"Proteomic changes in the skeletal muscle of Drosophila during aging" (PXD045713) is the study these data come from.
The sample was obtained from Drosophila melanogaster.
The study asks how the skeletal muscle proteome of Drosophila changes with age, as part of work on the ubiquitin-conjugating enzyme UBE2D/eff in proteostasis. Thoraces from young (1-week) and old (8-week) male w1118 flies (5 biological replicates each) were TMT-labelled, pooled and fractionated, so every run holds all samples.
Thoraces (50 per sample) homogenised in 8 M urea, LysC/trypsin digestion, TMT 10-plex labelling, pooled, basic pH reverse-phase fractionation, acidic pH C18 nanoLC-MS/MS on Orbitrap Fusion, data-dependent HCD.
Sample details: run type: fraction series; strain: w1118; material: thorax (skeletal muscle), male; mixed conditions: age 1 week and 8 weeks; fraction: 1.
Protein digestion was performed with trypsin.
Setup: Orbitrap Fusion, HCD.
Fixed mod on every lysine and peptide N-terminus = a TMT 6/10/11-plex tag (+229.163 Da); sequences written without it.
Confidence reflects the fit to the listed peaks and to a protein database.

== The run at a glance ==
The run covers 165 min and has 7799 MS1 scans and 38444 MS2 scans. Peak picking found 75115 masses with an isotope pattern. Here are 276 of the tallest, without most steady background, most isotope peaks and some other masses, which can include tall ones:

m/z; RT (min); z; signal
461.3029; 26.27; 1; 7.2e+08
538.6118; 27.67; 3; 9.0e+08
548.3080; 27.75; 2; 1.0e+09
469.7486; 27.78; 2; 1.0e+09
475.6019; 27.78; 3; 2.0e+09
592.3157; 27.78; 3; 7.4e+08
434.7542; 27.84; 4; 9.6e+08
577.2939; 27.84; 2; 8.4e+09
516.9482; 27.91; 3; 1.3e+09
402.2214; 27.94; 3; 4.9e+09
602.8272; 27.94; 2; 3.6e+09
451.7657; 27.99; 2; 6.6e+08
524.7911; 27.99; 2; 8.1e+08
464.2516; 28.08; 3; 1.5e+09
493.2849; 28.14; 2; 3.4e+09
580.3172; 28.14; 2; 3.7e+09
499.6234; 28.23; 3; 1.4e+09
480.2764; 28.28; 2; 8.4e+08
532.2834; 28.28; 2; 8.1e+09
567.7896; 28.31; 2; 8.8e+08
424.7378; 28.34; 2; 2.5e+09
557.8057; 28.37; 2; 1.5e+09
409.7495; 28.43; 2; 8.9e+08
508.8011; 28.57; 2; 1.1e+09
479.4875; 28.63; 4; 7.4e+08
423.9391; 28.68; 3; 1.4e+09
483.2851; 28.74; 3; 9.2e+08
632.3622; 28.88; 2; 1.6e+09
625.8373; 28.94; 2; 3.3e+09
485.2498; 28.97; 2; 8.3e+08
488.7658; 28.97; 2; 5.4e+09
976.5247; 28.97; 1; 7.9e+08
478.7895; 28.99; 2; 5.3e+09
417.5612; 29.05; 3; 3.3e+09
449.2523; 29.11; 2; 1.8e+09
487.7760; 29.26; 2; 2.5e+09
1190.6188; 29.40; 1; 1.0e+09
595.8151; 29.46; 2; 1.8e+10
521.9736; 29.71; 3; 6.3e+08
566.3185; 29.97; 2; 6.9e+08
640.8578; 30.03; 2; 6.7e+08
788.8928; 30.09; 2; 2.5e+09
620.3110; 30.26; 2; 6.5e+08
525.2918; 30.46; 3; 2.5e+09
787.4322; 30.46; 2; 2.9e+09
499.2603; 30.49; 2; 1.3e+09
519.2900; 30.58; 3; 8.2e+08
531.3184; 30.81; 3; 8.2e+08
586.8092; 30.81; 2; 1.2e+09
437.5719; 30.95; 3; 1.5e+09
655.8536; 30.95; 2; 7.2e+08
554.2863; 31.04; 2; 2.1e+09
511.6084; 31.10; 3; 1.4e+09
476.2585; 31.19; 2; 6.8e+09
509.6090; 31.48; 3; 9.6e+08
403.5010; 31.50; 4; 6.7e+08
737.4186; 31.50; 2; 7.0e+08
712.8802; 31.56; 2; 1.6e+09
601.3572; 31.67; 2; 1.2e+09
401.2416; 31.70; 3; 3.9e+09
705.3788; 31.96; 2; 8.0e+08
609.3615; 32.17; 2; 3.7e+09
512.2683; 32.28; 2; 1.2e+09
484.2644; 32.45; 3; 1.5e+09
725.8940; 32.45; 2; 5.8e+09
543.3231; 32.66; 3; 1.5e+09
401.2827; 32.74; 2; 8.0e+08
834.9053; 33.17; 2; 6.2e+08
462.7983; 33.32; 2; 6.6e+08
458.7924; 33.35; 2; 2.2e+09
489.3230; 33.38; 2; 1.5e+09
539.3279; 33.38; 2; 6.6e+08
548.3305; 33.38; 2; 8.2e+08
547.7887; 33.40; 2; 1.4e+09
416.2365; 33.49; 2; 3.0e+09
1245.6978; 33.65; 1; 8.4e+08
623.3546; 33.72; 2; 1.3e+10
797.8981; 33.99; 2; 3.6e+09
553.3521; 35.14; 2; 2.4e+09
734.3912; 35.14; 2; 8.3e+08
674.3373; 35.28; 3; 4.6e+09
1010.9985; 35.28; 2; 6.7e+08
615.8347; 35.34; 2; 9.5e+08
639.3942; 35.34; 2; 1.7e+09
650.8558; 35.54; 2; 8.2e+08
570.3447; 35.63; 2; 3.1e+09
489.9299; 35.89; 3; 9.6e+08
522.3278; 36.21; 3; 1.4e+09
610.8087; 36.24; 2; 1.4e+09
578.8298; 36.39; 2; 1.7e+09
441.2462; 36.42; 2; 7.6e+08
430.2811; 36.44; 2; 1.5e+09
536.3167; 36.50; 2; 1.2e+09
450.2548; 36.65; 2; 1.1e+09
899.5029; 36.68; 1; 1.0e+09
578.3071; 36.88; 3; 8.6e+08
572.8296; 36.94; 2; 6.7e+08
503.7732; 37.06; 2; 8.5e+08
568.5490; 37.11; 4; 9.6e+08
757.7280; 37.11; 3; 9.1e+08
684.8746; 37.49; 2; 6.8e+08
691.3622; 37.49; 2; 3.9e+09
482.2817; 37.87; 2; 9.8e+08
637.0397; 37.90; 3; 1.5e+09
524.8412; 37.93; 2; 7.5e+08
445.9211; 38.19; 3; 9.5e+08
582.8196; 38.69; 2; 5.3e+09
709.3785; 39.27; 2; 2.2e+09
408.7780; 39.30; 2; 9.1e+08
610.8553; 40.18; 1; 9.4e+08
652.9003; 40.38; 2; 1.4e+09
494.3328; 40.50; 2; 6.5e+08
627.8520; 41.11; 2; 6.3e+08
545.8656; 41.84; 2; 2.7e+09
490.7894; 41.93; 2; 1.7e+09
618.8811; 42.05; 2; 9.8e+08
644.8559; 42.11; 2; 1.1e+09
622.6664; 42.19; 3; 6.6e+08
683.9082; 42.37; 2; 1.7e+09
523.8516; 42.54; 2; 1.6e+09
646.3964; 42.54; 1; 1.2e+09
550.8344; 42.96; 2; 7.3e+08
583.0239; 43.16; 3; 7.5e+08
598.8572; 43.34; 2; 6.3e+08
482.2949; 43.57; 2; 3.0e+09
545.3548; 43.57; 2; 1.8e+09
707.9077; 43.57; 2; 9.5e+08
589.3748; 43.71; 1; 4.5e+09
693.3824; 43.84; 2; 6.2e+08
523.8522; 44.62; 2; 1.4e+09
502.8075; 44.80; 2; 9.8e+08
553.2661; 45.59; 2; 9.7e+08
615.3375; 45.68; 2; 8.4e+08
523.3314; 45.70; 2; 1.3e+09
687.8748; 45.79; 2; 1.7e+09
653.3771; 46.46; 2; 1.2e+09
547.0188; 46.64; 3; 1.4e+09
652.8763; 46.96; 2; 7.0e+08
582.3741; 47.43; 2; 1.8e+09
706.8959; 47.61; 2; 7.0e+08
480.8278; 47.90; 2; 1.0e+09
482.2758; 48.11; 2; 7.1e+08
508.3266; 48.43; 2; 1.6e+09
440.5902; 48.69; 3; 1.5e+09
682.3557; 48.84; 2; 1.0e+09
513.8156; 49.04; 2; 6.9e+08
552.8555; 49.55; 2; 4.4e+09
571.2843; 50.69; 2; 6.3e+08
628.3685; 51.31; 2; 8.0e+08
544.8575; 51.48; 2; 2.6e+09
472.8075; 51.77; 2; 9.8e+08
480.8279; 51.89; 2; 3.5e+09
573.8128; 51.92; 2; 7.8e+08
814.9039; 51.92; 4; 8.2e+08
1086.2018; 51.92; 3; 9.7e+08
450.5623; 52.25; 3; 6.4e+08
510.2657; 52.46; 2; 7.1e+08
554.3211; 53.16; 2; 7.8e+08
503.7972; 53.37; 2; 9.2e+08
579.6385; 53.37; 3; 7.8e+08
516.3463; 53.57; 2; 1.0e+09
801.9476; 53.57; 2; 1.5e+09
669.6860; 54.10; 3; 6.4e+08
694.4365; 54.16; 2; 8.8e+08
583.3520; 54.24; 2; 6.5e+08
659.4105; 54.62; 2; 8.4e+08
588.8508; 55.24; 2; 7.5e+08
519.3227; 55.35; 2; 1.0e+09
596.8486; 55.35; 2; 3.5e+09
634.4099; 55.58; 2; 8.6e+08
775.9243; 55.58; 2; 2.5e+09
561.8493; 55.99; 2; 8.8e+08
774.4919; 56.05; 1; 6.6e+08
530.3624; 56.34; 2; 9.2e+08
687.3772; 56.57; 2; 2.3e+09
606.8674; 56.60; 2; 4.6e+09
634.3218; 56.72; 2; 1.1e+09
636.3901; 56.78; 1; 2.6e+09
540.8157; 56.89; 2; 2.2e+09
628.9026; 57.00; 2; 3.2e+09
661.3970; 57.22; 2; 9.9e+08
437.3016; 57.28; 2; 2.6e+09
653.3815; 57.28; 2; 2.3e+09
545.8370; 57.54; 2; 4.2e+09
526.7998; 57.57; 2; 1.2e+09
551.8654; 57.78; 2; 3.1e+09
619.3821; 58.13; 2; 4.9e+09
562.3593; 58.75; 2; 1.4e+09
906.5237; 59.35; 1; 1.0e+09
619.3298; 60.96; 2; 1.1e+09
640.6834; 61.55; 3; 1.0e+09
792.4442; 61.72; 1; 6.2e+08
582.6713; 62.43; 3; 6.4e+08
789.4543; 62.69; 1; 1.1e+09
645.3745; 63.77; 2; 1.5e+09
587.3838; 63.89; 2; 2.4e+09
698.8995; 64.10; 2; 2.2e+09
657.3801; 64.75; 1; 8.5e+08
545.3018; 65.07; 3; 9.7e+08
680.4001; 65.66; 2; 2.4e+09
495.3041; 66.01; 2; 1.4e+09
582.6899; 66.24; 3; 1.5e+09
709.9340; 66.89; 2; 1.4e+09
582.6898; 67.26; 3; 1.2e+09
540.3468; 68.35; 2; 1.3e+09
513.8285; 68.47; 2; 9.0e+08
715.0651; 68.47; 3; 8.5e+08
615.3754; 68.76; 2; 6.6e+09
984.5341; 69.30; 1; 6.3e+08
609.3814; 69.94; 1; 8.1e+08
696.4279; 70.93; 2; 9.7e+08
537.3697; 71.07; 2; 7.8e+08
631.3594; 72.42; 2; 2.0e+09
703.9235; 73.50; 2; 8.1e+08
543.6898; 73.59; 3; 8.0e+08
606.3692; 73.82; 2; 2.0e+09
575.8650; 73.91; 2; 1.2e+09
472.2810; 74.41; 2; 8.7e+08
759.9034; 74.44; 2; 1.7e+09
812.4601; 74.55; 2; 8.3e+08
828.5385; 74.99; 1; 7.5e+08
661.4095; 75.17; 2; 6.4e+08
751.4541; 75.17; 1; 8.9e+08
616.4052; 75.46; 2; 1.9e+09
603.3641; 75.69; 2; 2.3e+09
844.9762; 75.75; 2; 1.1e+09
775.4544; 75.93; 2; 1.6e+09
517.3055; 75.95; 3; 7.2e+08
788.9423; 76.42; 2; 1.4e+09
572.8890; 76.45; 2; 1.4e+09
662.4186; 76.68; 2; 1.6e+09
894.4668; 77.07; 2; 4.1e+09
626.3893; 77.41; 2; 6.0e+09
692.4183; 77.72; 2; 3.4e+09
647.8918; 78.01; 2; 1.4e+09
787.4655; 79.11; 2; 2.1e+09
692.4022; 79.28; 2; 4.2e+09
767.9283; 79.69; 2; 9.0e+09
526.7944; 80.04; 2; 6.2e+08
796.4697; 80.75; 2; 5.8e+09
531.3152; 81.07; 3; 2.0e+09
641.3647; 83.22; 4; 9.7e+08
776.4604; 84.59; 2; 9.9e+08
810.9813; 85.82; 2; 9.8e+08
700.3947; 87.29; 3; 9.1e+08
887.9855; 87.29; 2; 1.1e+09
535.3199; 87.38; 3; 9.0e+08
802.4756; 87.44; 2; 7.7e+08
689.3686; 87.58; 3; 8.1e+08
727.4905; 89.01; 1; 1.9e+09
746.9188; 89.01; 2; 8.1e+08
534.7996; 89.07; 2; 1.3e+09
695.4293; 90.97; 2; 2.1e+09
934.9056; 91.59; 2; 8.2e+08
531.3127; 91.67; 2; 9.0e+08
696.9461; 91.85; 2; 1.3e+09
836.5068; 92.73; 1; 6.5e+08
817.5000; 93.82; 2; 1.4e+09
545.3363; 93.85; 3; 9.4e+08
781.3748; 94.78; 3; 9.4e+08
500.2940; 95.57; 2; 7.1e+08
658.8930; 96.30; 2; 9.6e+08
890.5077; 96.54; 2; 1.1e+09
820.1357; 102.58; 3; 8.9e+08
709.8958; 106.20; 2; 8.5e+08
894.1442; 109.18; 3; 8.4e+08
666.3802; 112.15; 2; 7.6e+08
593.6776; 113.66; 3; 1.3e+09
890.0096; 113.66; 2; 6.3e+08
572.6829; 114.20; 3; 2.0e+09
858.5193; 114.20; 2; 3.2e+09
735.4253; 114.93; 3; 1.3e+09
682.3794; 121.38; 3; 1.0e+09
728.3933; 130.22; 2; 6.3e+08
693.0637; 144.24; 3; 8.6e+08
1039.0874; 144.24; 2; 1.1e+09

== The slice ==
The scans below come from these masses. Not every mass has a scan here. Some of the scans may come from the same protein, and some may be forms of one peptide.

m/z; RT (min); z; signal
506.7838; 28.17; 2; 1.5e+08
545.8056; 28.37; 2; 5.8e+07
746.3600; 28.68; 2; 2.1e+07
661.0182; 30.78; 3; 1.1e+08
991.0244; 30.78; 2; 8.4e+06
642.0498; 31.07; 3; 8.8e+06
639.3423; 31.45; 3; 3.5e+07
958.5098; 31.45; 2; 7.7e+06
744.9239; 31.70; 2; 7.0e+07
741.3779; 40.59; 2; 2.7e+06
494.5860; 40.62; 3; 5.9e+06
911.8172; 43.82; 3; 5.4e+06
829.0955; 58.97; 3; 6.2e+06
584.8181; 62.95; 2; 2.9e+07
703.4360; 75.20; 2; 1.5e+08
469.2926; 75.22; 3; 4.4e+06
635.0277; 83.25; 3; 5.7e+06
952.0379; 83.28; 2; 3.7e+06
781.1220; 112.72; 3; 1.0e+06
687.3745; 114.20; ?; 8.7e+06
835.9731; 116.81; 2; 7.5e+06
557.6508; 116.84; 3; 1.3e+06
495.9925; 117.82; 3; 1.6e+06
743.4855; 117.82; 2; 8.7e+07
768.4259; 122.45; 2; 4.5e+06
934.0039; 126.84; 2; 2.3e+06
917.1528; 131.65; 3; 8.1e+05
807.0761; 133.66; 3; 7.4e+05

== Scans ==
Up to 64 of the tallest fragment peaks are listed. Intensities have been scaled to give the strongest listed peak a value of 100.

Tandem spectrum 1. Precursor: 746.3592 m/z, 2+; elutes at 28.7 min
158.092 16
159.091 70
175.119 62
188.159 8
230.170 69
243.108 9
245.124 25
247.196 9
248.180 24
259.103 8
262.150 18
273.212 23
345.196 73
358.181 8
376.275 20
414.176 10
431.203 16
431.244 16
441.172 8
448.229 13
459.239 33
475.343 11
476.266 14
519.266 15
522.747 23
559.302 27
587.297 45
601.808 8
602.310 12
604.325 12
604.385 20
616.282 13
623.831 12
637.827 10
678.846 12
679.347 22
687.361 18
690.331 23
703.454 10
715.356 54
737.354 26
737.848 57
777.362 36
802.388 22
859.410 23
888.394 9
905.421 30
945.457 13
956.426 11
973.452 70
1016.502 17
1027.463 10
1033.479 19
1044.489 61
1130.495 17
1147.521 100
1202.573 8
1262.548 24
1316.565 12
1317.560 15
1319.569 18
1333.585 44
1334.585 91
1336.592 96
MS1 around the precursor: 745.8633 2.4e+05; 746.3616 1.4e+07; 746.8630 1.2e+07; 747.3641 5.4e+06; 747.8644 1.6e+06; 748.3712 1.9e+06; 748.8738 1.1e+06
Candidates:
- DNQQSGNAWSR (0.99)
Source protein: Acinus, isoform A (Acn, Q9VJ12)
Peaks accounted for: 158.092: y1-NH3, 159.091: Imm-W, 175.119: y1, 230.170: whole tag, 243.108: int. NQ, 245.124: y2-NH3, 259.103: int. SGN, 262.150: y2, 345.196: b1, 431.203: y3-NH3, 431.244: a2, 448.229: y3, 459.239: b2, 519.266: y4, 559.302: a3, 587.297: b3, 616.282: y5-NH3, 687.361: a4, 690.331: y6, 715.356: b4, 737.354: p-H2O^2+, 737.848: p-NH3^2+, 777.362: y7, 802.388: b5, 859.410: b6, 888.394: y8-NH3, 905.421: y8, 945.457: a7, 956.426: b7-NH3, 973.452: b7, 1027.463: b8-NH3, 1033.479: y9, 1044.489: b8, 1130.495: y10-NH3, 1147.521: y10

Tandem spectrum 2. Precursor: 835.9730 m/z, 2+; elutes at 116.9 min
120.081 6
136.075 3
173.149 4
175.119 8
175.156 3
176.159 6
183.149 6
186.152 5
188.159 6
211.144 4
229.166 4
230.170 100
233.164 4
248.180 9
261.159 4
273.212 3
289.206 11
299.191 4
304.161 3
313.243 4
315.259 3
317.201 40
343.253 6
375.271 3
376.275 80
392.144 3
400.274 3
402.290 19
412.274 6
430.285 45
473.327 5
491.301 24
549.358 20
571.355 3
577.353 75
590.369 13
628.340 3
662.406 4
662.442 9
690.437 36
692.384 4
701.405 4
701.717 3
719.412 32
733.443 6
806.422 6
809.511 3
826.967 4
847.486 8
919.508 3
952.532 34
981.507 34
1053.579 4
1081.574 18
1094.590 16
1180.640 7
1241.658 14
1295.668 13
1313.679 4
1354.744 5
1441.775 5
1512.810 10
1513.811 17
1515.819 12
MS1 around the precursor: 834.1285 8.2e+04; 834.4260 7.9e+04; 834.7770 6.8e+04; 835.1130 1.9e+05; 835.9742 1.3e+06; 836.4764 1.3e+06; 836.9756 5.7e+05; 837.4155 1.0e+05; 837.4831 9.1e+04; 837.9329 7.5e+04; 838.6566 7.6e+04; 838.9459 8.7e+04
Candidates:
- SLFIFDEVDK (0.99)
Source protein: Torsin-like protein (Torsin, O77277)
Peaks accounted for: 120.081: Imm-F, 230.170: whole tag, 233.164: int. LF-CO, 261.159: int. LF, 289.206: a1, 317.201: b1, 376.275: y1, 392.144: int. FDE, 402.290: a2, 412.274: b2-H2O, 430.285: b2, 491.301: y2, 549.358: a3, 577.353: b3, 590.369: y3, 662.442: a4, 690.437: b4, 701.405: y4-H2O, 719.412: y4, 826.967: p-H2O^2+, 952.532: b6, 981.507: y6, 1053.579: a7, 1081.574: b7, 1094.590: y7, 1180.640: b8, 1241.658: y8, 1295.668: b9, 1354.744: y9

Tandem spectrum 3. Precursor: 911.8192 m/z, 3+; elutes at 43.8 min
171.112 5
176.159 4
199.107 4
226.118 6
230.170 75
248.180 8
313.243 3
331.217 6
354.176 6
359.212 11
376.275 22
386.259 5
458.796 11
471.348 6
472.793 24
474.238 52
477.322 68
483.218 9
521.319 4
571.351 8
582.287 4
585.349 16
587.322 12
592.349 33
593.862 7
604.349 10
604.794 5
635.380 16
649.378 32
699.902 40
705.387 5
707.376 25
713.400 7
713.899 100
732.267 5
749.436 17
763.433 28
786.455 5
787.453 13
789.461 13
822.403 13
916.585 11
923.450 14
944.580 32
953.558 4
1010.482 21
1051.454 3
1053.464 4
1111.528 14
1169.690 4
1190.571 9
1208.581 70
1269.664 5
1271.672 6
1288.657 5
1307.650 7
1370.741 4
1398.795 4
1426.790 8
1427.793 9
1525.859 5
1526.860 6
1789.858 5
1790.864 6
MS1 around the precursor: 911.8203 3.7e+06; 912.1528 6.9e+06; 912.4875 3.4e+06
Candidates:
- EDLKPQQEVPTSTDDDTK (0.99)
Source protein: Acinus, isoform A (Acn, Q9VJ12)
Peaks accounted for: 171.112: int. PT-CO, 199.107: int. PT, 226.118: int. PQ, 230.170: whole tag, 331.217: a1, 354.176: int. PQQ, 359.212: b1, 376.275: y1, 471.348: int. LK, 472.793: b4^2+, 474.238: b2, 477.322: y2, 483.218: int. PQQE, 521.319: b5^2+, 582.287: int. PQQEV, 585.349: b6^2+, 587.322: b3, 592.349: y3, 604.794: y9^2+, 649.378: b7^2+, 705.387: b8-NH3^2+, 707.376: y4, 713.899: b8^2+, 763.433: b9^2+, 822.403: y5, 916.585: a4, 923.450: y6, 944.580: b4, 1010.482: y7, 1111.528: y8, 1169.690: b6, 1190.571: y9-H2O, 1208.581: y9, 1307.650: y10, 1398.795: a8, 1426.790: b8, 1427.793: b8 isotope, 1525.859: b9, 1526.860: b9 isotope, 1789.858: y14, 1790.864: y14 isotope

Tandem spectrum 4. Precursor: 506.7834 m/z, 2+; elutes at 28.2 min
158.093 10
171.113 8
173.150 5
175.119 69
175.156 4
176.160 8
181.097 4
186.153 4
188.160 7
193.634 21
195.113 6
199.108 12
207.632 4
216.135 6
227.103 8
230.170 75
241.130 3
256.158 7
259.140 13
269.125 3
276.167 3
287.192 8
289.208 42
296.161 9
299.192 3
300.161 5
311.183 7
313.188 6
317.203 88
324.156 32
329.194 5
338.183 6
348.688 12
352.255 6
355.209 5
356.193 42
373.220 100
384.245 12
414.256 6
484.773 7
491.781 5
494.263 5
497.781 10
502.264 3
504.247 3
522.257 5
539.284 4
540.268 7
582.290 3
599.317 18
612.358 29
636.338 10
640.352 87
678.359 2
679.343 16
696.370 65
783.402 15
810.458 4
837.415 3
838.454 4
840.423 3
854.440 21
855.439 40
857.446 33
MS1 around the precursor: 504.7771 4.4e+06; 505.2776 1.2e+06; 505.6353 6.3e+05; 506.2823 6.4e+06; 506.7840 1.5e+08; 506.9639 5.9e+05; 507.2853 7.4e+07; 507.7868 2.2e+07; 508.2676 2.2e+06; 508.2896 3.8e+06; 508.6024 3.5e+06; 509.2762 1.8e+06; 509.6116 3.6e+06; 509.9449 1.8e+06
Candidates:
- SPPEPTR (0.99)
Source protein: Nuclear protein MDM1 (Dmel\CG17816, A8JQV3)
Peaks accounted for: 158.093: y1-NH3, 171.113: int. PT-CO, 175.119: y1, 181.097: int. PT-H2O, 195.113: int. PP, 199.108: int. PT, 227.103: int. PE, 230.170: whole tag, 259.140: y2-NH3, 276.167: y2, 289.208: a1, 300.161: y5^2+, 317.203: b1, 324.156: int. PPE, 348.688: y6^2+, 355.209: y3-H2O, 356.193: y3-NH3, 373.220: y3, 414.256: b2, 497.781: p-H2O^2+, 502.264: y4, 522.257: int. PPEPT, 582.290: y5-NH3, 599.317: y5, 612.358: a4, 640.352: b4, 678.359: y6-H2O, 679.343: y6-NH3, 696.370: y6, 810.458: a6, 838.454: b6

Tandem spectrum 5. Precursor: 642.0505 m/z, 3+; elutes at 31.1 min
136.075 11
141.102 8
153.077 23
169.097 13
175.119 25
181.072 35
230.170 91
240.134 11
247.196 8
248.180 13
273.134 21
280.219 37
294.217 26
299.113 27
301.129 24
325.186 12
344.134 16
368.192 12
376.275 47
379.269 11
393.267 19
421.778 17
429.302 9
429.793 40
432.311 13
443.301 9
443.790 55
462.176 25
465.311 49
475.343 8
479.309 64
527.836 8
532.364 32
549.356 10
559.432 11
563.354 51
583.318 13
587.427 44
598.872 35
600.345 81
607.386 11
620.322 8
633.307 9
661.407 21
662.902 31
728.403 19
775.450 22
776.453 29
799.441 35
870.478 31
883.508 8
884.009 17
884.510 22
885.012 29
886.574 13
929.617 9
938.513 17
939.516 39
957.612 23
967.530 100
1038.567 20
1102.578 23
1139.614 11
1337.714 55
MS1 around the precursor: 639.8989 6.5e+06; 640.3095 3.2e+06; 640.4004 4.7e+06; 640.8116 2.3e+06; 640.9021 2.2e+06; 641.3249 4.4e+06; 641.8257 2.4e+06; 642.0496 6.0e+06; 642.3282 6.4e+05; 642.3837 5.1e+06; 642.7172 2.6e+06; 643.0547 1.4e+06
Candidates:
- KPTTAPAAQPVQTR (0.99)
Source protein: Otefin (Ote, P20240)
Peaks accounted for: 141.102: int. AP-CO, 169.097: int. AP, 175.119: y1, 230.170: whole tag, 240.134: int. APA, 294.217: b1^2+, 325.186: int. QPV, 368.192: int. PAAQ, 393.267: b3^2+, 443.790: b4^2+, 479.309: b5^2+, 527.836: b6^2+, 559.432: a1, 563.354: b7^2+, 583.318: y5-NH3, 587.427: b1, 598.872: b8^2+, 600.345: y5, 662.902: b9^2+, 728.403: y6, 799.441: y7, 870.478: y8, 886.574: b4, 929.617: a5, 957.612: b5, 967.530: y9, 1038.567: y10, 1139.614: y11, 1337.714: y13

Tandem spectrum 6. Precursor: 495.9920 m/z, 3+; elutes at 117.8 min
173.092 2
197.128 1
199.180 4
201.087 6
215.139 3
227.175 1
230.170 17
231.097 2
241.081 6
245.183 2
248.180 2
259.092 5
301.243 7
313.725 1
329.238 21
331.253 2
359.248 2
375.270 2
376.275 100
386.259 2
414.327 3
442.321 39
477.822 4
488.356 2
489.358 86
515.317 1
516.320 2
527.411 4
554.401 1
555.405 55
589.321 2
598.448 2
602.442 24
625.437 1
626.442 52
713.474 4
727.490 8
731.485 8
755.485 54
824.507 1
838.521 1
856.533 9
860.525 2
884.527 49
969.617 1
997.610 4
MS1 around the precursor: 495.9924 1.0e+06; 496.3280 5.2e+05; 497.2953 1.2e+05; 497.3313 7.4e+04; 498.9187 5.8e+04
Candidates:
- VLLAEELIK (0.99)
Source protein: Dynamin-like GTPase OPA1, mitochondrial (Opa1, A1Z9N0)
Peaks accounted for: 173.092: int. AE-CO, 199.180: int. LL-CO, 201.087: int. AE, 227.175: int. LL, 230.170: whole tag, 231.097: int. EE-CO, 241.081: int. EE-H2O, 245.183: y2^2+, 259.092: int. EE, 301.243: a1, 329.238: b1, 359.248: y1-NH3, 376.275: y1, 414.327: a2, 442.321: b2, 489.358: y2, 527.411: a3, 555.405: b3, 598.448: a4, 602.442: y3, 626.442: b4, 713.474: y4-H2O, 727.490: a5, 731.485: y4, 755.485: b5, 856.533: a6, 860.525: y5, 884.527: b6, 969.617: a7, 997.610: b7

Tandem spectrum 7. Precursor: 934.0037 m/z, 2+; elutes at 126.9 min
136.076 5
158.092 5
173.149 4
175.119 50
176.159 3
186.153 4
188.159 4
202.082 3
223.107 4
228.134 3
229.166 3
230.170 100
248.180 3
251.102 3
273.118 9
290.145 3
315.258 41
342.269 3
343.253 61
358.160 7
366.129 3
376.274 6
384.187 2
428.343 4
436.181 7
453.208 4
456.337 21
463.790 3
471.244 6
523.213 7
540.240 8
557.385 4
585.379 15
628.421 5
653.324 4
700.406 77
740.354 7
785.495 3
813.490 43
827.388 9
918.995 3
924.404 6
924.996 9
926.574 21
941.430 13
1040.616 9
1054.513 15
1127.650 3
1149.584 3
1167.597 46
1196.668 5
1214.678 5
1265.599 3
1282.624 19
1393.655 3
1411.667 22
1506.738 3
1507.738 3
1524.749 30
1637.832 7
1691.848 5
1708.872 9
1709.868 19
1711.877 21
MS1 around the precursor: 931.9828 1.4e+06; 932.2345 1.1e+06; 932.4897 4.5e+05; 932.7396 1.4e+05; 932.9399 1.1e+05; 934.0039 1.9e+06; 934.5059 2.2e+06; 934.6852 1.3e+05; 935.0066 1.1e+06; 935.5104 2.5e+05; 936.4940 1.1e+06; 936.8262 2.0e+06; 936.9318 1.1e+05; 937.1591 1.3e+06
Candidates:
- IIEDIINSSISYDR (0.99)
Source protein: Torsin-like protein (Torsin, O77277)
Peaks accounted for: 136.076: Imm-Y, 158.092: y1-NH3, 175.119: y1, 202.082: int. NS, 223.107: int. SY-CO, 228.134: int. IN, 230.170: whole tag, 251.102: int. SY, 273.118: y2-NH3, 290.145: y2, 315.258: a1, 343.253: b1, 358.160: int. IED, 366.129: int. SYD, 428.343: a2, 436.181: y3-NH3, 453.208: y3, 456.337: b2, 471.244: int. IEDI, 523.213: y4-NH3, 540.240: y4, 557.385: a3, 585.379: b3, 653.324: y5, 700.406: b4, 740.354: y6, 785.495: a5, 813.490: b5, 827.388: y7, 924.404: y8-NH3, 924.996: p-H2O^2+, 926.574: b6, 941.430: y8, 1040.616: b7, 1054.513: y9, 1127.650: b8, 1149.584: y10-H2O, 1167.597: y10, 1196.668: b9-H2O, 1214.678: b9, 1265.599: y11-NH3, 1282.624: y11, 1393.655: y12-H2O, 1411.667: y12, 1506.738: y13-H2O, 1507.738: y13-H2O isotope, 1524.749: y13

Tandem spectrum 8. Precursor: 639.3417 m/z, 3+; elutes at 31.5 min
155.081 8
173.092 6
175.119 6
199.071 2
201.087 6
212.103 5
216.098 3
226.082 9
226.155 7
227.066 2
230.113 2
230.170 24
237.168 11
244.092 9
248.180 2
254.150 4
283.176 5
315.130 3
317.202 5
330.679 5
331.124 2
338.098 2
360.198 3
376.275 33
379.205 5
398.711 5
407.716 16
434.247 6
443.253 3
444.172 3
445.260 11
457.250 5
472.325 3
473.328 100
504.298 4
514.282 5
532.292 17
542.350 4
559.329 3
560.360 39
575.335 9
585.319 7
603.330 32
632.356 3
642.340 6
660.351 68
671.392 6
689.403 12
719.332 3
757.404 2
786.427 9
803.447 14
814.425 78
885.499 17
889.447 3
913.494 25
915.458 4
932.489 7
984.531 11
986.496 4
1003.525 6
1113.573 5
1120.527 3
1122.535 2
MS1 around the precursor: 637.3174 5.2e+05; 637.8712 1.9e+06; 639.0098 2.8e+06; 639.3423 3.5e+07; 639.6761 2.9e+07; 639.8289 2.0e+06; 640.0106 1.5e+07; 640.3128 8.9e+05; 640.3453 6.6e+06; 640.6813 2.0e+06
Candidates:
- SQSAGPGVAENESPK (0.99)
Source protein: Nuclear protein MDM1 (Dmel\CG17816, A8JQV3)
Peaks accounted for: 155.081: int. GP, 173.092: int. AE-CO, 201.087: int. AE, 212.103: int. GPG, 216.098: int. QS, 226.082: int. EN-H2O, 230.170: whole tag, 237.168: y2^2+, 244.092: int. EN, 254.150: int. PGV, 315.130: int. AEN, 317.202: b1, 331.124: int. NES, 376.275: y1, 444.172: int. AENE, 445.260: b2, 473.328: y2, 504.298: a3, 514.282: b3-H2O, 532.292: b3, 542.350: y3-H2O, 560.360: y3, 575.335: a4, 585.319: b4-H2O, 603.330: b4, 632.356: a5, 642.340: b5-H2O, 660.351: b5, 671.392: y4-H2O, 689.403: y4, 757.404: b6, 786.427: a7, 803.447: y5, 814.425: b7, 885.499: a8, 913.494: b8, 915.458: y6-NH3, 932.489: y6, 984.531: b9, 986.496: y7-NH3, 1003.525: y7, 1113.573: b10

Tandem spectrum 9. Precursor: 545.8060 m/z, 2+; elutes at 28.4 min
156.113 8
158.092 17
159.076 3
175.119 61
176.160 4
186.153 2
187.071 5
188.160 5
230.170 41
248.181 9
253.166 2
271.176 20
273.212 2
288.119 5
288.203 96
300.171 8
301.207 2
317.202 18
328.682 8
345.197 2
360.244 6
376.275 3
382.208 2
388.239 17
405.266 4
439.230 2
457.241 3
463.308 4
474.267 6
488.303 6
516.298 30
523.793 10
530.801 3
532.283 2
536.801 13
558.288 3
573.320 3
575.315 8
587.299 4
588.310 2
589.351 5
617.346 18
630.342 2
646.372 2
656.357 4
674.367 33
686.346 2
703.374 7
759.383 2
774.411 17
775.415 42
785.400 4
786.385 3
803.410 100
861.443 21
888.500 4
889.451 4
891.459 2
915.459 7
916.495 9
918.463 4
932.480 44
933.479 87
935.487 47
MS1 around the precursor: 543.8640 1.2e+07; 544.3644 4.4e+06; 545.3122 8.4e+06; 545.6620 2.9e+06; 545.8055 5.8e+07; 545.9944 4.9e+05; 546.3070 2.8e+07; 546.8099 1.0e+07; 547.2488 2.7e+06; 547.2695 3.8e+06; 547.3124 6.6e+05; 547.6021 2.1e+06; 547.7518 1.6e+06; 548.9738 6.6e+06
Candidates:
- SAQTGELR (0.99)
Source protein: Nuclear factor NF-kappa-B p110 subunit (Rel, Q94527)
Peaks accounted for: 158.092: y1-NH3, 159.076: int. TG, 175.119: y1, 187.071: int. GE, 230.170: whole tag, 271.176: y2-NH3, 288.119: int. TGE, 288.203: y2, 317.202: b1, 360.244: a2, 388.239: b2, 457.241: y4-NH3, 474.267: y4, 488.303: a3, 516.298: b3, 536.801: p-H2O^2+, 558.288: y5-NH3, 575.315: y5, 589.351: a4, 617.346: b4, 646.372: a5, 656.357: b5-H2O, 674.367: b5, 686.346: y6-NH3, 703.374: y6, 774.411: y7, 775.415: a6, 785.400: b6-H2O, 786.385: b6-NH3, 803.410: b6, 888.500: a7, 916.495: b7

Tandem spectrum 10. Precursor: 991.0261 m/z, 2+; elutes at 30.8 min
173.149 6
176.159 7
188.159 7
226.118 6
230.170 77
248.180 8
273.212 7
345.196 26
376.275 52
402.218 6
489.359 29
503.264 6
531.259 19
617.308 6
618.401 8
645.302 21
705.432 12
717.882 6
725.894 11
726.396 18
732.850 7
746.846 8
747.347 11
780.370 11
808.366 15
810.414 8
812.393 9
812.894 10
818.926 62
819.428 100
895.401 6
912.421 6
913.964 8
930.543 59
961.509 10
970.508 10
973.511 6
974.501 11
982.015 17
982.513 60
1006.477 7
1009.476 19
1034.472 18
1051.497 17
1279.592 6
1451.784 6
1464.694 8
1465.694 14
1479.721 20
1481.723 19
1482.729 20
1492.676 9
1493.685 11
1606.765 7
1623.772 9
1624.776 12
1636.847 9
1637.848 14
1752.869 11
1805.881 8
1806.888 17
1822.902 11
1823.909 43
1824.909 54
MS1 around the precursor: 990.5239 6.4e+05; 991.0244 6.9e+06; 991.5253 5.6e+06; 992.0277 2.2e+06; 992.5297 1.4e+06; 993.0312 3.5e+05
Candidates:
- DGENYSRPQSEIK (0.99)
Source protein: Nuclear protein MDM1 (Dmel\CG17816, A8JQV3)
Peaks accounted for: 226.118: int. PQ, 230.170: whole tag, 345.196: b1, 376.275: y1, 402.218: b2, 489.359: y2, 503.264: a3, 531.259: b3, 617.308: a4, 618.401: y3, 645.302: b4, 705.432: y4, 725.894: y10^2+, 726.396: y10^2+ isotope, 746.846: b11^2+, 747.347: b11^2+ isotope, 780.370: a5, 808.366: b5, 810.414: y12-NH3^2+, 818.926: y12^2+, 819.428: y12^2+ isotope, 895.401: b6, 930.543: y6, 982.015: p-H2O^2+, 982.513: p-NH3^2+, 1034.472: b7-NH3, 1051.497: b7, 1464.694: a11, 1465.694: a11 isotope, 1492.676: b11, 1493.685: b11 isotope, 1636.847: y12, 1637.848: y12 isotope

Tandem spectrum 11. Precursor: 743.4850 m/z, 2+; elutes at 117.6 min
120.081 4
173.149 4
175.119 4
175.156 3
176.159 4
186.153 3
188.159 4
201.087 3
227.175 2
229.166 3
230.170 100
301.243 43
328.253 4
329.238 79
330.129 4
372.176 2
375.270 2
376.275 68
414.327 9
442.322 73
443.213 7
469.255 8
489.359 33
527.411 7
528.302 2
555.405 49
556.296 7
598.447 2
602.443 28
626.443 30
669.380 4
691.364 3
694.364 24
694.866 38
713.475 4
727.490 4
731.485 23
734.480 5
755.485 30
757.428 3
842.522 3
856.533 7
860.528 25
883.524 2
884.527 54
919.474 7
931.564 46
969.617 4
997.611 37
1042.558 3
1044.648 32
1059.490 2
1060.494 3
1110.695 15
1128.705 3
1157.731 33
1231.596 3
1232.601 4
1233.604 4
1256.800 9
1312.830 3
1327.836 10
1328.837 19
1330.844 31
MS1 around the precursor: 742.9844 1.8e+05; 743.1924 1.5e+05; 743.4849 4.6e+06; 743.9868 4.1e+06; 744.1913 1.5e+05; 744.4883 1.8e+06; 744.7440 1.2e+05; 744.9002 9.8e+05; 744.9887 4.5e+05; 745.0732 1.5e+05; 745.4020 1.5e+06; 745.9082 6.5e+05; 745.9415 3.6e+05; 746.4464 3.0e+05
Same neutral mass as scan 6, at another charge and at about the same time. The peaks in common include scan 6's b5, b6, b7, y1, y2, y3, y4 and y5.
Candidates:
- VLLAEELIK (0.99)
Source protein: Dynamin-like GTPase OPA1, mitochondrial (Opa1, A1Z9N0)
Peaks accounted for: 201.087: int. AE, 227.175: int. LL, 230.170: whole tag, 301.243: a1, 329.238: b1, 330.129: int. AEE, 372.176: int. EEL, 376.275: y1, 414.327: a2, 442.322: b2, 443.213: int. LAEE, 489.359: y2, 527.411: a3, 555.405: b3, 598.447: a4, 602.443: y3, 626.443: b4, 713.475: y4-H2O, 727.490: a5, 731.485: y4, 734.480: p-H2O^2+, 755.485: b5, 842.522: y5-H2O, 856.533: a6, 860.528: y5, 884.527: b6, 931.564: y6, 969.617: a7, 997.611: b7, 1044.648: y7, 1110.695: b8, 1157.731: y8

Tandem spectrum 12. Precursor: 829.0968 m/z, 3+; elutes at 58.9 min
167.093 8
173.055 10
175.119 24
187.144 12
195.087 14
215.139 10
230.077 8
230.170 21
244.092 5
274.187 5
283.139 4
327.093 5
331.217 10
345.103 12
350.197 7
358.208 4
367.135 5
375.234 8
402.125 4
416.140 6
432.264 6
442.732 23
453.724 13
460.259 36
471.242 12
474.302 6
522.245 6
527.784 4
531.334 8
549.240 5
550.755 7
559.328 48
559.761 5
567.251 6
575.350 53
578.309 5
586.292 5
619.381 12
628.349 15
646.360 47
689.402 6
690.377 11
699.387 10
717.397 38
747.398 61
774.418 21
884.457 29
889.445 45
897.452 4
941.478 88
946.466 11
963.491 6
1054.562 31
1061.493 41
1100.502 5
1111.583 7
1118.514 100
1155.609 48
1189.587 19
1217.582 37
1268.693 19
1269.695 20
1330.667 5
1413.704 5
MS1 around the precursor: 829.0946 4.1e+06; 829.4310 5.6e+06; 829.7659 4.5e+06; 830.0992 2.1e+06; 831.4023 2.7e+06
Candidates:
- TEVSAGDGDGVITIGHGDTVTVR (0.99)
Source protein: LD35087p (Acbp8, Q9VWD5)
Peaks accounted for: 167.093: int. GH-CO, 173.055: int. GD, 175.119: y1, 187.144: int. IT-CO, 195.087: int. GH, 215.139: int. IT, 230.077: int. GDG, 230.170: whole tag, 244.092: int. AGD, 274.187: y2, 331.217: b1, 345.103: int. GDGD, 358.208: y3-NH3, 367.135: int. GHGD, 375.234: y3, 432.264: a2, 442.732: y8^2+, 460.259: b2, 471.242: y9^2+, 474.302: y4, 527.784: y10^2+, 531.334: a3, 559.328: b3, 575.350: y5, 578.309: y11^2+, 628.349: b4-H2O, 646.360: b4, 689.402: a5, 690.377: y6, 699.387: b5-H2O, 717.397: b5, 747.398: y7, 774.418: b6, 884.457: y8, 889.445: b7, 941.478: y9, 946.466: b8, 1054.562: y10, 1061.493: b9, 1100.502: b10-H2O, 1118.514: b10, 1155.609: y11, 1189.587: a11, 1217.582: b11, 1268.693: y12, 1269.695: y12 isotope, 1330.667: b12, 1413.704: b13-H2O

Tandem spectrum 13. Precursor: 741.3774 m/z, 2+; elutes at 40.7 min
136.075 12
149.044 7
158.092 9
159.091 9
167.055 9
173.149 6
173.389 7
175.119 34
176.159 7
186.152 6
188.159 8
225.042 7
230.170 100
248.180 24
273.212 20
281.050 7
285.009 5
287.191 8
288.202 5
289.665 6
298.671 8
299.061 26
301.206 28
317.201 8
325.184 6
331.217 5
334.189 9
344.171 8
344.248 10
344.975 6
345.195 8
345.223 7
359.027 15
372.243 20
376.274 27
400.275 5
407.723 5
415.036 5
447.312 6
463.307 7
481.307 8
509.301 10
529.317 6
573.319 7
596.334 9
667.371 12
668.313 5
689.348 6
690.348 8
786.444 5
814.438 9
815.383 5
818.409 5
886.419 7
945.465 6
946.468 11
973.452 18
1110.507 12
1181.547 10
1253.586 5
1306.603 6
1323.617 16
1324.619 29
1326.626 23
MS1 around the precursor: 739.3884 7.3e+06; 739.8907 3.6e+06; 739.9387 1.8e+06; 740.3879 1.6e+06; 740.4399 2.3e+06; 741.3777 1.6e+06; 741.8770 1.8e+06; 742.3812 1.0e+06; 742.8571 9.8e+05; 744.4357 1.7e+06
Candidates:
- AAHSAFYGSWR (0.99)
Source protein: 10-formyltetrahydrofolate dehydrogenase (CG8665, Q6NNU7)
Peaks accounted for: 136.075: Imm-Y, 158.092: y1-NH3, 159.091: Imm-W, 175.119: y1, 230.170: whole tag, 273.212: a1, 301.206: b1, 325.184: b5-H2O^2+, 334.189: b5^2+, 344.171: y2-NH3, 344.248: a2, 372.243: b2, 407.723: b6^2+, 481.307: a3, 509.301: b3, 596.334: b4, 667.371: b5, 668.313: y5, 786.444: a6, 814.438: b6, 815.383: y6, 886.419: y7, 973.452: y8, 1110.507: y9, 1181.547: y10

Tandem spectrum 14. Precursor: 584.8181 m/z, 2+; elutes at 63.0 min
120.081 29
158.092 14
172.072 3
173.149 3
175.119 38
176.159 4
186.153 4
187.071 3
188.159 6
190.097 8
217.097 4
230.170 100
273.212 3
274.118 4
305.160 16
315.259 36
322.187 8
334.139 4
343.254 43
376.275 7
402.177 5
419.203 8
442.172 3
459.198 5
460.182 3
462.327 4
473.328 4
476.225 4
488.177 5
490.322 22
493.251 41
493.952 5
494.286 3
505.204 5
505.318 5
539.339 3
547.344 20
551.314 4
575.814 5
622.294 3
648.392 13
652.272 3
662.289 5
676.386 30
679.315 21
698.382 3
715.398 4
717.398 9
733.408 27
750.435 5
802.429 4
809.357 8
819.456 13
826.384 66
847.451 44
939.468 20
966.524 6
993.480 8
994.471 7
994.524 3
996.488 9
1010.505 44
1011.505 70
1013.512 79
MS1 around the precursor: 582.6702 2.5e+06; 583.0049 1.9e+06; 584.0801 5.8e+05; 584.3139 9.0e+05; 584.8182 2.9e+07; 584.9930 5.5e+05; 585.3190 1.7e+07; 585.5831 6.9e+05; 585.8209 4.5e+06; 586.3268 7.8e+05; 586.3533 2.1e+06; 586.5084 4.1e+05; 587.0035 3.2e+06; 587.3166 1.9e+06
Candidates:
- IFGEGNFR (0.99)
Source protein: DnaJ homolog l(2)tid, mitochondrial (l(2)tid, Q27237)
Peaks accounted for: 120.081: Imm-F, 158.092: y1-NH3, 172.072: int. GN, 175.119: y1, 187.071: int. GE, 230.170: whole tag, 305.160: y2-NH3, 315.259: a1, 322.187: y2, 334.139: int. FGE, 343.254: b1, 419.203: y3-NH3, 462.327: a2, 476.225: y4-NH3, 490.322: b2, 493.251: y4, 547.344: b3, 575.814: p-H2O^2+, 622.294: y5, 648.392: a4, 662.289: y6-NH3, 676.386: b4, 679.315: y6, 715.398: b5-H2O, 733.408: b5, 809.357: y7-NH3, 819.456: a6, 826.384: y7, 847.451: b6, 966.524: a7, 994.524: b7

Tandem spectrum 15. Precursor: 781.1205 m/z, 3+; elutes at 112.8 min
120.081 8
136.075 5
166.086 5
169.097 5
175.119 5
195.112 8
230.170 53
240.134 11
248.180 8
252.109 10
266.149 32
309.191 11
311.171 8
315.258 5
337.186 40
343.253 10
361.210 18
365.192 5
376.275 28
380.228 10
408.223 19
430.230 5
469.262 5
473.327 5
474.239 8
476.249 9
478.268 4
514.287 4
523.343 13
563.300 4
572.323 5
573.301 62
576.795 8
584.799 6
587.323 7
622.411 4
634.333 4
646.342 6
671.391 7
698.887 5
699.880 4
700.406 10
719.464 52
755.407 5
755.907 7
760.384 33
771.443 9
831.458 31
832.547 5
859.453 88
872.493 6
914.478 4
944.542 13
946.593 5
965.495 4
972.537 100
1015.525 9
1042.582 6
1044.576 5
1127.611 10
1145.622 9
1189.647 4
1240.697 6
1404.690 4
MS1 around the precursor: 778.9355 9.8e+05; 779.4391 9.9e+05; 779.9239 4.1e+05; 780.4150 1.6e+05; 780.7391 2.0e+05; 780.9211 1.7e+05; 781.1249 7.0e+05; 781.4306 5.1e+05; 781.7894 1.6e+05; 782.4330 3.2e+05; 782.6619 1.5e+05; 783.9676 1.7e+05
Candidates:
- EDILATTATIHNIPVFK (0.99)
Source protein: 10-formyltetrahydrofolate dehydrogenase (CG8665, Q6NNU7)
Peaks accounted for: 120.081: Imm-F, 230.170: whole tag, 365.192: int. IHN, 376.275: y1, 474.239: b2, 523.343: y2, 587.323: b3, 622.411: y3, 700.406: b4, 719.464: y4, 755.407: b12^2+, 755.907: b12^2+ isotope, 771.443: b5, 832.547: y5, 872.493: b6, 946.593: y6, 1044.576: b8, 1127.611: b9-H2O, 1145.622: b9, 1240.697: b10-H2O

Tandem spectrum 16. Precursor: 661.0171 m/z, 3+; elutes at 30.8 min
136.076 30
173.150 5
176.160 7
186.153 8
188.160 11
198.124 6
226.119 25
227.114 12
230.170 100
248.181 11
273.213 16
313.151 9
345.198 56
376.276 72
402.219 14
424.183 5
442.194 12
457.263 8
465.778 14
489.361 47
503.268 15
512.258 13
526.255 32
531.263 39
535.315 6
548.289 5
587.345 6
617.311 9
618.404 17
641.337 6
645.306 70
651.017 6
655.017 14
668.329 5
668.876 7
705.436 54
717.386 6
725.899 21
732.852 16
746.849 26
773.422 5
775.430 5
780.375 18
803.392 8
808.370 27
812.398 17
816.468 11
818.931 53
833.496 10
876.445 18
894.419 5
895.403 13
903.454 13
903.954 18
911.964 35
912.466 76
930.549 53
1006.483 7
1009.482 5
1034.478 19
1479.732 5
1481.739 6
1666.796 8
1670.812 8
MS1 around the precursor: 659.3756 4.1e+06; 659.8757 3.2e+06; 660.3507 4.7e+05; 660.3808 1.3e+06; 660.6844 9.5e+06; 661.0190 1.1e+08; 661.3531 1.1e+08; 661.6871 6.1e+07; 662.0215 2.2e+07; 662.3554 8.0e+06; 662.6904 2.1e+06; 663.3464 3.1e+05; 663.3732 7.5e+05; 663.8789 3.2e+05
Same neutral mass as scan 10, in a different charge state and at about the same time. Shared peaks include scan 10's b11^2+, y1, y2, y3, y4, y6, y10^2+ and y12^2+.
Candidates:
- DGENYSRPQSEIK (0.99)
Source protein: Nuclear protein MDM1 (Dmel\CG17816, A8JQV3)
Peaks accounted for: 136.076: Imm-Y, 198.124: int. PQ-CO, 226.119: int. PQ, 230.170: whole tag, 313.151: int. PQS, 345.198: b1, 376.276: y1, 402.219: b2, 442.194: int. PQSE, 457.263: y6-NH3^2+, 465.778: y6^2+, 489.361: y2, 503.268: a3, 526.255: b7^2+, 531.263: b3, 535.315: y7-NH3^2+, 587.345: y8^2+, 617.311: a4, 618.404: y3, 645.306: b4, 655.017: p-H2O^3+, 668.876: y9^2+, 705.436: y4, 717.386: y10-NH3^2+, 725.899: y10^2+, 746.849: b11^2+, 780.375: a5, 803.392: b12^2+, 808.370: b5, 816.468: y5-NH3, 818.931: y12^2+, 833.496: y5, 895.403: b6, 930.549: y6, 1034.478: b7-NH3

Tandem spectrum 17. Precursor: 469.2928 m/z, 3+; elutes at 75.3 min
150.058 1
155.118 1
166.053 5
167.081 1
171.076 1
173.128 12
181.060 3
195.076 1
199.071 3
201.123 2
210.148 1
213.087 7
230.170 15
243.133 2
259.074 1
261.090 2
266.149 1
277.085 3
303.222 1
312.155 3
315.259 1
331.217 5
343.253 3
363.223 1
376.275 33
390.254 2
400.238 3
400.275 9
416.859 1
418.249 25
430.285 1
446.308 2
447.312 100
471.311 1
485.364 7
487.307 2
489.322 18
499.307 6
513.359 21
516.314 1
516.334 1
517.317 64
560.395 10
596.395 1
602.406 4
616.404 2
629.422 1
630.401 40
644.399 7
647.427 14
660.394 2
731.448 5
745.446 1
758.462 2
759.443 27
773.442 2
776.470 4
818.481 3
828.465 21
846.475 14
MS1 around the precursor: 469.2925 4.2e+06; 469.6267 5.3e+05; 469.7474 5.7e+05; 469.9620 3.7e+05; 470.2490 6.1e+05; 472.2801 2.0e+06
Candidates:
- TSVLESIAK (0.99)
Source protein: Dynamin-like GTPase OPA1, mitochondrial (Opa1, A1Z9N0)
Peaks accounted for: 173.128: int. SI-CO, 201.123: int. SI, 230.170: whole tag, 243.133: int. LE, 303.222: a1, 331.217: b1, 376.275: y1, 390.254: a2, 400.238: b2-H2O, 418.249: b2, 430.285: y2-NH3, 447.312: y2, 489.322: a3, 499.307: b3-H2O, 517.317: b3, 560.395: y3, 602.406: a4, 629.422: y4-H2O, 630.401: b4, 647.427: y4, 731.448: a5, 758.462: y5-H2O, 759.443: b5, 776.470: y5, 818.481: a6, 828.465: b6-H2O, 846.475: b6

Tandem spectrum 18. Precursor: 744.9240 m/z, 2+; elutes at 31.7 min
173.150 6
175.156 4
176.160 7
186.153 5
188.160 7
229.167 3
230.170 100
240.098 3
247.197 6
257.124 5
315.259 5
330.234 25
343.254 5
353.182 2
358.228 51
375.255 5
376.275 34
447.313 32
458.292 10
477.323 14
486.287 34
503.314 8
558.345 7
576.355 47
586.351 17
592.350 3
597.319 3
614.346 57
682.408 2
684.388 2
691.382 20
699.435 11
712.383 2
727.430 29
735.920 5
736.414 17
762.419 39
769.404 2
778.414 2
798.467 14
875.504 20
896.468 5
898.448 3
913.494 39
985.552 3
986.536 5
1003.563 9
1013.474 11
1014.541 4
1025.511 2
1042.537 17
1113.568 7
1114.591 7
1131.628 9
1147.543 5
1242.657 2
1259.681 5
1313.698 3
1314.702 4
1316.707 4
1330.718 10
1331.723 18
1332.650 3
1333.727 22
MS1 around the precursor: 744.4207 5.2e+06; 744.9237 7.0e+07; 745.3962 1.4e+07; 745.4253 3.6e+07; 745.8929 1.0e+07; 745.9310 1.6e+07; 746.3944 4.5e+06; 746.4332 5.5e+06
Candidates:
- QQQLADAEK (0.70)
Peaks accounted for: 230.170: whole tag, 257.124: int. QQ, 330.234: a1, 358.228: b1, 376.275: y1, 458.292: a2, 486.287: b2, 558.345: y3-H2O, 576.355: y3, 586.351: a3, 597.319: b3-NH3, 614.346: b3, 691.382: y4, 699.435: a4, 727.430: b4, 735.920: p-H2O^2+, 736.414: p-NH3^2+, 762.419: y5, 798.467: b5, 875.504: y6, 896.468: b6-NH3, 913.494: b6, 985.552: y7-H2O, 986.536: y7-NH3, 1003.563: y7, 1113.568: b8, 1114.591: y8-NH3, 1131.628: y8

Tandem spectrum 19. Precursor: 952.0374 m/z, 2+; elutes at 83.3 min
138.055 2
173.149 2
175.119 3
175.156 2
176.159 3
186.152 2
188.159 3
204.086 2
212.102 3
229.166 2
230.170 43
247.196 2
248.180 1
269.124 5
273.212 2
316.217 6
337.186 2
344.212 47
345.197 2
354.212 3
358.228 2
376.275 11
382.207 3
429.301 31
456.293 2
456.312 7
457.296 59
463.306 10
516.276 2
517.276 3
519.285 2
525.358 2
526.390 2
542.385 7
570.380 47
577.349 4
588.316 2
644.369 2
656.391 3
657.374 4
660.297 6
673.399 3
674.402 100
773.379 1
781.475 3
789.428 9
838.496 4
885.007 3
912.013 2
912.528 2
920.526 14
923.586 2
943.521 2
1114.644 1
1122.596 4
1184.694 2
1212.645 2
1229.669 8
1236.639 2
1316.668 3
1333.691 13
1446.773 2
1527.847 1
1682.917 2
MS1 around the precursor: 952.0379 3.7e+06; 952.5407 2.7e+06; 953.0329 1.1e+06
Candidates:
- NILPNGLYDPNSK (0.99)
Source protein: Importin-9 (Ipo9, Q9VGP4)
Peaks accounted for: 212.102: int. PN, 230.170: whole tag, 269.124: int. PNG, 316.217: a1, 344.212: b1, 376.275: y1, 382.207: int. LPNG, 429.301: a2, 457.296: b2, 463.306: y2, 542.385: a3, 570.380: b3, 577.349: y3, 656.391: y4-H2O, 657.374: y4-NH3, 660.297: int. PNGLYD, 674.402: y4, 781.475: b5, 789.428: y5, 838.496: b6, 943.521: p-NH3^2+, 1114.644: b8, 1122.596: y8, 1212.645: b9-NH3, 1229.669: b9, 1236.639: y9, 1316.668: y10-NH3, 1333.691: y10, 1446.773: y11

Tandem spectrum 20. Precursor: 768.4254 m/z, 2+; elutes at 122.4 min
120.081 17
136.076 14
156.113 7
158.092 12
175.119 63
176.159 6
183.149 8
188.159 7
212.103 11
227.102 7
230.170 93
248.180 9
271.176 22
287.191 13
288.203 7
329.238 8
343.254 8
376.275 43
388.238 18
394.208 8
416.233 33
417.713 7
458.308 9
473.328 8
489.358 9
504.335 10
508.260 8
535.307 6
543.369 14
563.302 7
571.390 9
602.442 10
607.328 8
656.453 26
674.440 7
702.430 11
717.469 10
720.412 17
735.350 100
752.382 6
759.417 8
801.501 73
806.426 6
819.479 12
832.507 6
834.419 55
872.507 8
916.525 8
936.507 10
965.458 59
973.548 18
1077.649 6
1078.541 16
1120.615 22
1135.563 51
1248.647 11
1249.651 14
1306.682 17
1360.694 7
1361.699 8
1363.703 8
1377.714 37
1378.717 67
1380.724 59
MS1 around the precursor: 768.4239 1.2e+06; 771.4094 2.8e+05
Candidates:
- GEFGDVMLGILR (0.99)
Source protein: Tyrosine-protein kinase (Csk, Q8INJ8)
Peaks accounted for: 120.081: Imm-F, 158.092: y1-NH3, 175.119: y1, 230.170: whole tag, 271.176: y2-NH3, 287.191: b1, 288.203: y2, 388.238: a2, 416.233: b2, 458.308: y4, 535.307: a3, 563.302: b3, 571.390: y5, 702.430: y6, 735.350: b5, 759.417: p-H2O^2+, 801.501: y7, 806.426: a6, 834.419: b6, 916.525: y8, 965.458: b7, 973.548: y9, 1078.541: b8, 1120.615: y10, 1135.563: b9, 1248.647: b10, 1249.651: y11

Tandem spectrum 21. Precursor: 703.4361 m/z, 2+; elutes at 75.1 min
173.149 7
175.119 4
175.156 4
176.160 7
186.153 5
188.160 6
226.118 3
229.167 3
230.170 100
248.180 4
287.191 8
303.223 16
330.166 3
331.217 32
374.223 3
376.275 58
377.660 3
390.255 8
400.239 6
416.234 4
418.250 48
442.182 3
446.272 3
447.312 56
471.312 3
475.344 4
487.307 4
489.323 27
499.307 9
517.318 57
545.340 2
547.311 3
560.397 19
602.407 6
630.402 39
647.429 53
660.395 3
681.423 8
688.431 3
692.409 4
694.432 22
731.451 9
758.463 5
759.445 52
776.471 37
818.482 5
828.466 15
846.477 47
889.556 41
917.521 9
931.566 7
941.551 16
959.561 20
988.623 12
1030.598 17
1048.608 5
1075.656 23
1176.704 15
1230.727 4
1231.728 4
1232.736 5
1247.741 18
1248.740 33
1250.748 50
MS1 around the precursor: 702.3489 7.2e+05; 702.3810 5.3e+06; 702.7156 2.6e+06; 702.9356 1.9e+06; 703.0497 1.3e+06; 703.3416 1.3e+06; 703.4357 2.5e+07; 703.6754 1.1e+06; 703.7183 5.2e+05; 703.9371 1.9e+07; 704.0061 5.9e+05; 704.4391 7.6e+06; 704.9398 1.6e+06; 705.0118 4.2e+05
The same neutral mass as scan 17, in a different charge state and at about the same time. The peaks in common include scan 17's b4, b5, b6, y1, y2, y3, y4 and y5.
Candidates:
- TSVLESIAK (0.99)
Source protein: Dynamin-like GTPase OPA1, mitochondrial (Opa1, A1Z9N0)
Peaks accounted for: 230.170: whole tag, 303.223: a1, 330.166: int. LES, 331.217: b1, 376.275: y1, 390.255: a2, 400.239: b2-H2O, 418.250: b2, 447.312: y2, 489.323: a3, 499.307: b3-H2O, 517.318: b3, 560.397: y3, 602.407: a4, 630.402: b4, 647.429: y4, 694.432: p-H2O^2+, 731.451: a5, 758.463: y5-H2O, 759.445: b5, 776.471: y5, 818.482: a6, 828.466: b6-H2O, 846.477: b6, 889.556: y6, 931.566: a7, 941.551: b7-H2O, 959.561: b7, 988.623: y7, 1030.598: b8, 1075.656: y8

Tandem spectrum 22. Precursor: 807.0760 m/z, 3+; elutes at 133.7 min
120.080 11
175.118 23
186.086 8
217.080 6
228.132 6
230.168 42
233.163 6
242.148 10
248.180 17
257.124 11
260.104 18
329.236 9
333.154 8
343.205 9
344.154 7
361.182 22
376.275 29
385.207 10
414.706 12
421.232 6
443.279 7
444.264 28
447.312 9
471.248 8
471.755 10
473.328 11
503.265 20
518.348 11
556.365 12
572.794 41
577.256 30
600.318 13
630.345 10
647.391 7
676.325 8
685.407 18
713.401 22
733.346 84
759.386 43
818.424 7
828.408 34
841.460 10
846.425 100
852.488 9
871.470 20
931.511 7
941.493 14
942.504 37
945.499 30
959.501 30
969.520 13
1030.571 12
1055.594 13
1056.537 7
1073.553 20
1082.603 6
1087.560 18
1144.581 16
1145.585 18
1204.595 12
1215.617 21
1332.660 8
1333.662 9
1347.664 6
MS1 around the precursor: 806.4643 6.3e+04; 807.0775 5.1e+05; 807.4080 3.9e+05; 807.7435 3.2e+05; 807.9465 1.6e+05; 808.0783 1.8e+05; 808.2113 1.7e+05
Candidates:
- VDWESLQGAMQVLGVSEGER (0.99)
Source protein: Myosin 10A, isoform D (Myo10A, Q0KHU0)
Peaks accounted for: 175.118: y1, 186.086: int. QG, 217.080: int. ES, 228.132: int. QV, 230.168: whole tag, 242.148: int. LQ, 257.124: int. QGA, 260.104: int. MQ, 329.236: b1, 344.154: y3-NH3, 361.182: y3, 444.264: b2, 577.256: y5, 630.345: b3, 676.325: y6, 733.346: y7, 759.386: b4, 818.424: a5, 828.408: b5-H2O, 846.425: b5, 931.511: a6, 941.493: b6-H2O, 945.499: y9, 959.501: b6, 1056.537: y10-NH3, 1073.553: y10, 1087.560: b7, 1144.581: b8, 1145.585: b8 isotope, 1204.595: y11, 1215.617: b9, 1332.660: y13, 1333.662: y13 isotope

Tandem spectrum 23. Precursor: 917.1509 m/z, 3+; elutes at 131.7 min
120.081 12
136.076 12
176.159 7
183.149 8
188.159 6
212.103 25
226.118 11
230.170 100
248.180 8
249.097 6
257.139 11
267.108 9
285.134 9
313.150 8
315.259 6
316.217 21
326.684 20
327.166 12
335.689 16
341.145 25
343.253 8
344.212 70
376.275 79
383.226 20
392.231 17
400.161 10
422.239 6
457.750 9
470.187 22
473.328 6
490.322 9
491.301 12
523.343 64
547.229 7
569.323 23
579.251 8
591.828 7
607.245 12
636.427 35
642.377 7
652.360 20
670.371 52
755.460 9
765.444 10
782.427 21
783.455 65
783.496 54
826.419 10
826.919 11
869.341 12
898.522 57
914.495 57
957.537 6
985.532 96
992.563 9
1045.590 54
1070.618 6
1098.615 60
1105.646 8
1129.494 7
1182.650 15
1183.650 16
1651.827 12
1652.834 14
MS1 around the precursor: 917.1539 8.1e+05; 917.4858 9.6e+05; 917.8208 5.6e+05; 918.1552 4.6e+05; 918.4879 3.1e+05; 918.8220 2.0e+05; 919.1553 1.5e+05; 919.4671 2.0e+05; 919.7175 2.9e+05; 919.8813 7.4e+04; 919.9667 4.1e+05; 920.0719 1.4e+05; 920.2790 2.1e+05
Candidates:
- NPQTLMALPNEEHFDFLFK (0.99)
Source protein: Ras-related protein Rab-43 (Rab19, O18339)
Peaks accounted for: 120.081: Imm-F, 212.103: int. PN, 226.118: int. PQ, 230.170: whole tag, 249.097: int. EH-H2O, 257.139: int. HF-CO, 267.108: int. EH, 285.134: int. HF, 316.217: a1, 327.166: int. PQT, 341.145: int. PNE, 344.212: b1, 376.275: y1, 400.161: int. HFD, 470.187: int. PNEE, 523.343: y2, 547.229: int. HFDF, 569.323: b3, 591.828: y7^2+, 607.245: int. PNEEH, 636.427: y3, 642.377: a4, 652.360: b4-H2O, 670.371: b4, 755.460: a5, 765.444: b5-H2O, 783.455: b5, 783.496: y4, 826.419: y11^2+, 826.919: y11^2+ isotope, 898.522: y5, 914.495: b6, 957.537: a7, 985.532: b7, 1045.590: y6, 1070.618: a8, 1098.615: b8, 1182.650: y7, 1183.650: y7 isotope, 1651.827: y11, 1652.834: y11 isotope

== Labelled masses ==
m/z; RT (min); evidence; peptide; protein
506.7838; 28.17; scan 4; SPPEPTR; Nuclear protein MDM1 (A8JQV3)
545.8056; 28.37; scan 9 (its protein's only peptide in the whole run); SAQTGELR; Rel (rests on one peptide)
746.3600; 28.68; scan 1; DNQQSGNAWSR; Acn
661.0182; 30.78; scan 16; DGENYSRPQSEIK; Nuclear protein MDM1 (A8JQV3)
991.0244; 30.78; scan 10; DGENYSRPQSEIK; Nuclear protein MDM1 (A8JQV3)
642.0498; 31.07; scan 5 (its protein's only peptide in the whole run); KPTTAPAAQPVQTR; Ote (rests on one peptide)
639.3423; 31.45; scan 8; SQSAGPGVAENESPK; Nuclear protein MDM1 (A8JQV3)
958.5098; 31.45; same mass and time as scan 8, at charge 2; SQSAGPGVAENESPK; Nuclear protein MDM1 (A8JQV3)
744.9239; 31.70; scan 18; QQQLADAEK (uncertain); -
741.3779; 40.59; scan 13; AAHSAFYGSWR; 10-formyltetrahydrofolate dehydrogenase (Q6NNU7)
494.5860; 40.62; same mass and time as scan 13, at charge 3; AAHSAFYGSWR; 10-formyltetrahydrofolate dehydrogenase (Q6NNU7)
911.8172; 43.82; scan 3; EDLKPQQEVPTSTDDDTK; Acn
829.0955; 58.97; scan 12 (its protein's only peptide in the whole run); TEVSAGDGDGVITIGHGDTVTVR; Acbp8 (rests on one peptide)
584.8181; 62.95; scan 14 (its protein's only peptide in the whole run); IFGEGNFR; l(2)tid (rests on one peptide)
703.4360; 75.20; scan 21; TSVLESIAK; Opa1
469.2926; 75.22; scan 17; TSVLESIAK; Opa1
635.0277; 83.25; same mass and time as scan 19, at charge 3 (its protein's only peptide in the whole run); NILPNGLYDPNSK; Ipo9 (rests on one peptide)
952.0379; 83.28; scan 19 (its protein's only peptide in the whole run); NILPNGLYDPNSK; Ipo9 (rests on one peptide)
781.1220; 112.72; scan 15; EDILATTATIHNIPVFK; 10-formyltetrahydrofolate dehydrogenase (Q6NNU7)
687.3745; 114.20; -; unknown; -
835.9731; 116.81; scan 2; SLFIFDEVDK; Torsin
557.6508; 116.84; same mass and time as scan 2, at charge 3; SLFIFDEVDK; Torsin
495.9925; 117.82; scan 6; VLLAEELIK; Opa1
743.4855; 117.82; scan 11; VLLAEELIK; Opa1
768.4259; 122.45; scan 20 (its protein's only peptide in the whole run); GEFGDVMLGILR; Csk (rests on one peptide)
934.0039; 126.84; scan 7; IIEDIINSSISYDR; Torsin
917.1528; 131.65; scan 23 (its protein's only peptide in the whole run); NPQTLMALPNEEHFDFLFK; Rab19 (rests on one peptide)
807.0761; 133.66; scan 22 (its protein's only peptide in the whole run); VDWESLQGAMQVLGVSEGER; Myo10A (rests on one peptide)

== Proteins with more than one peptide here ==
- Scans 1 and 3: 2 peptides of Acinus, isoform A (Acn, Q9VJ12). These scans cover residues 168-185 and 547-557 of its 739 residues.
- Scans 2 and 7: 2 peptides of Torsin-like protein (Torsin, O77277). These scans cover residues 171-180 and 305-318 of its 340 residues.
- Scans 4, 8, 10 and 16: 3 peptides of Nuclear protein MDM1 (Dmel\CG17816, A8JQV3). These scans cover residues 522-536, 795-801 and 836-848 of its 882 residues.
- Scans 6, 11, 17 and 21: 2 peptides of Dynamin-like GTPase OPA1, mitochondrial (Opa1, A1Z9N0). These scans cover residues 313-321 and 945-953 of its 972 residues.
- Scans 13 and 15: 2 peptides of 10-formyltetrahydrofolate dehydrogenase (CG8665, Q6NNU7). These scans cover residues 44-60 and 478-488 of its 913 residues.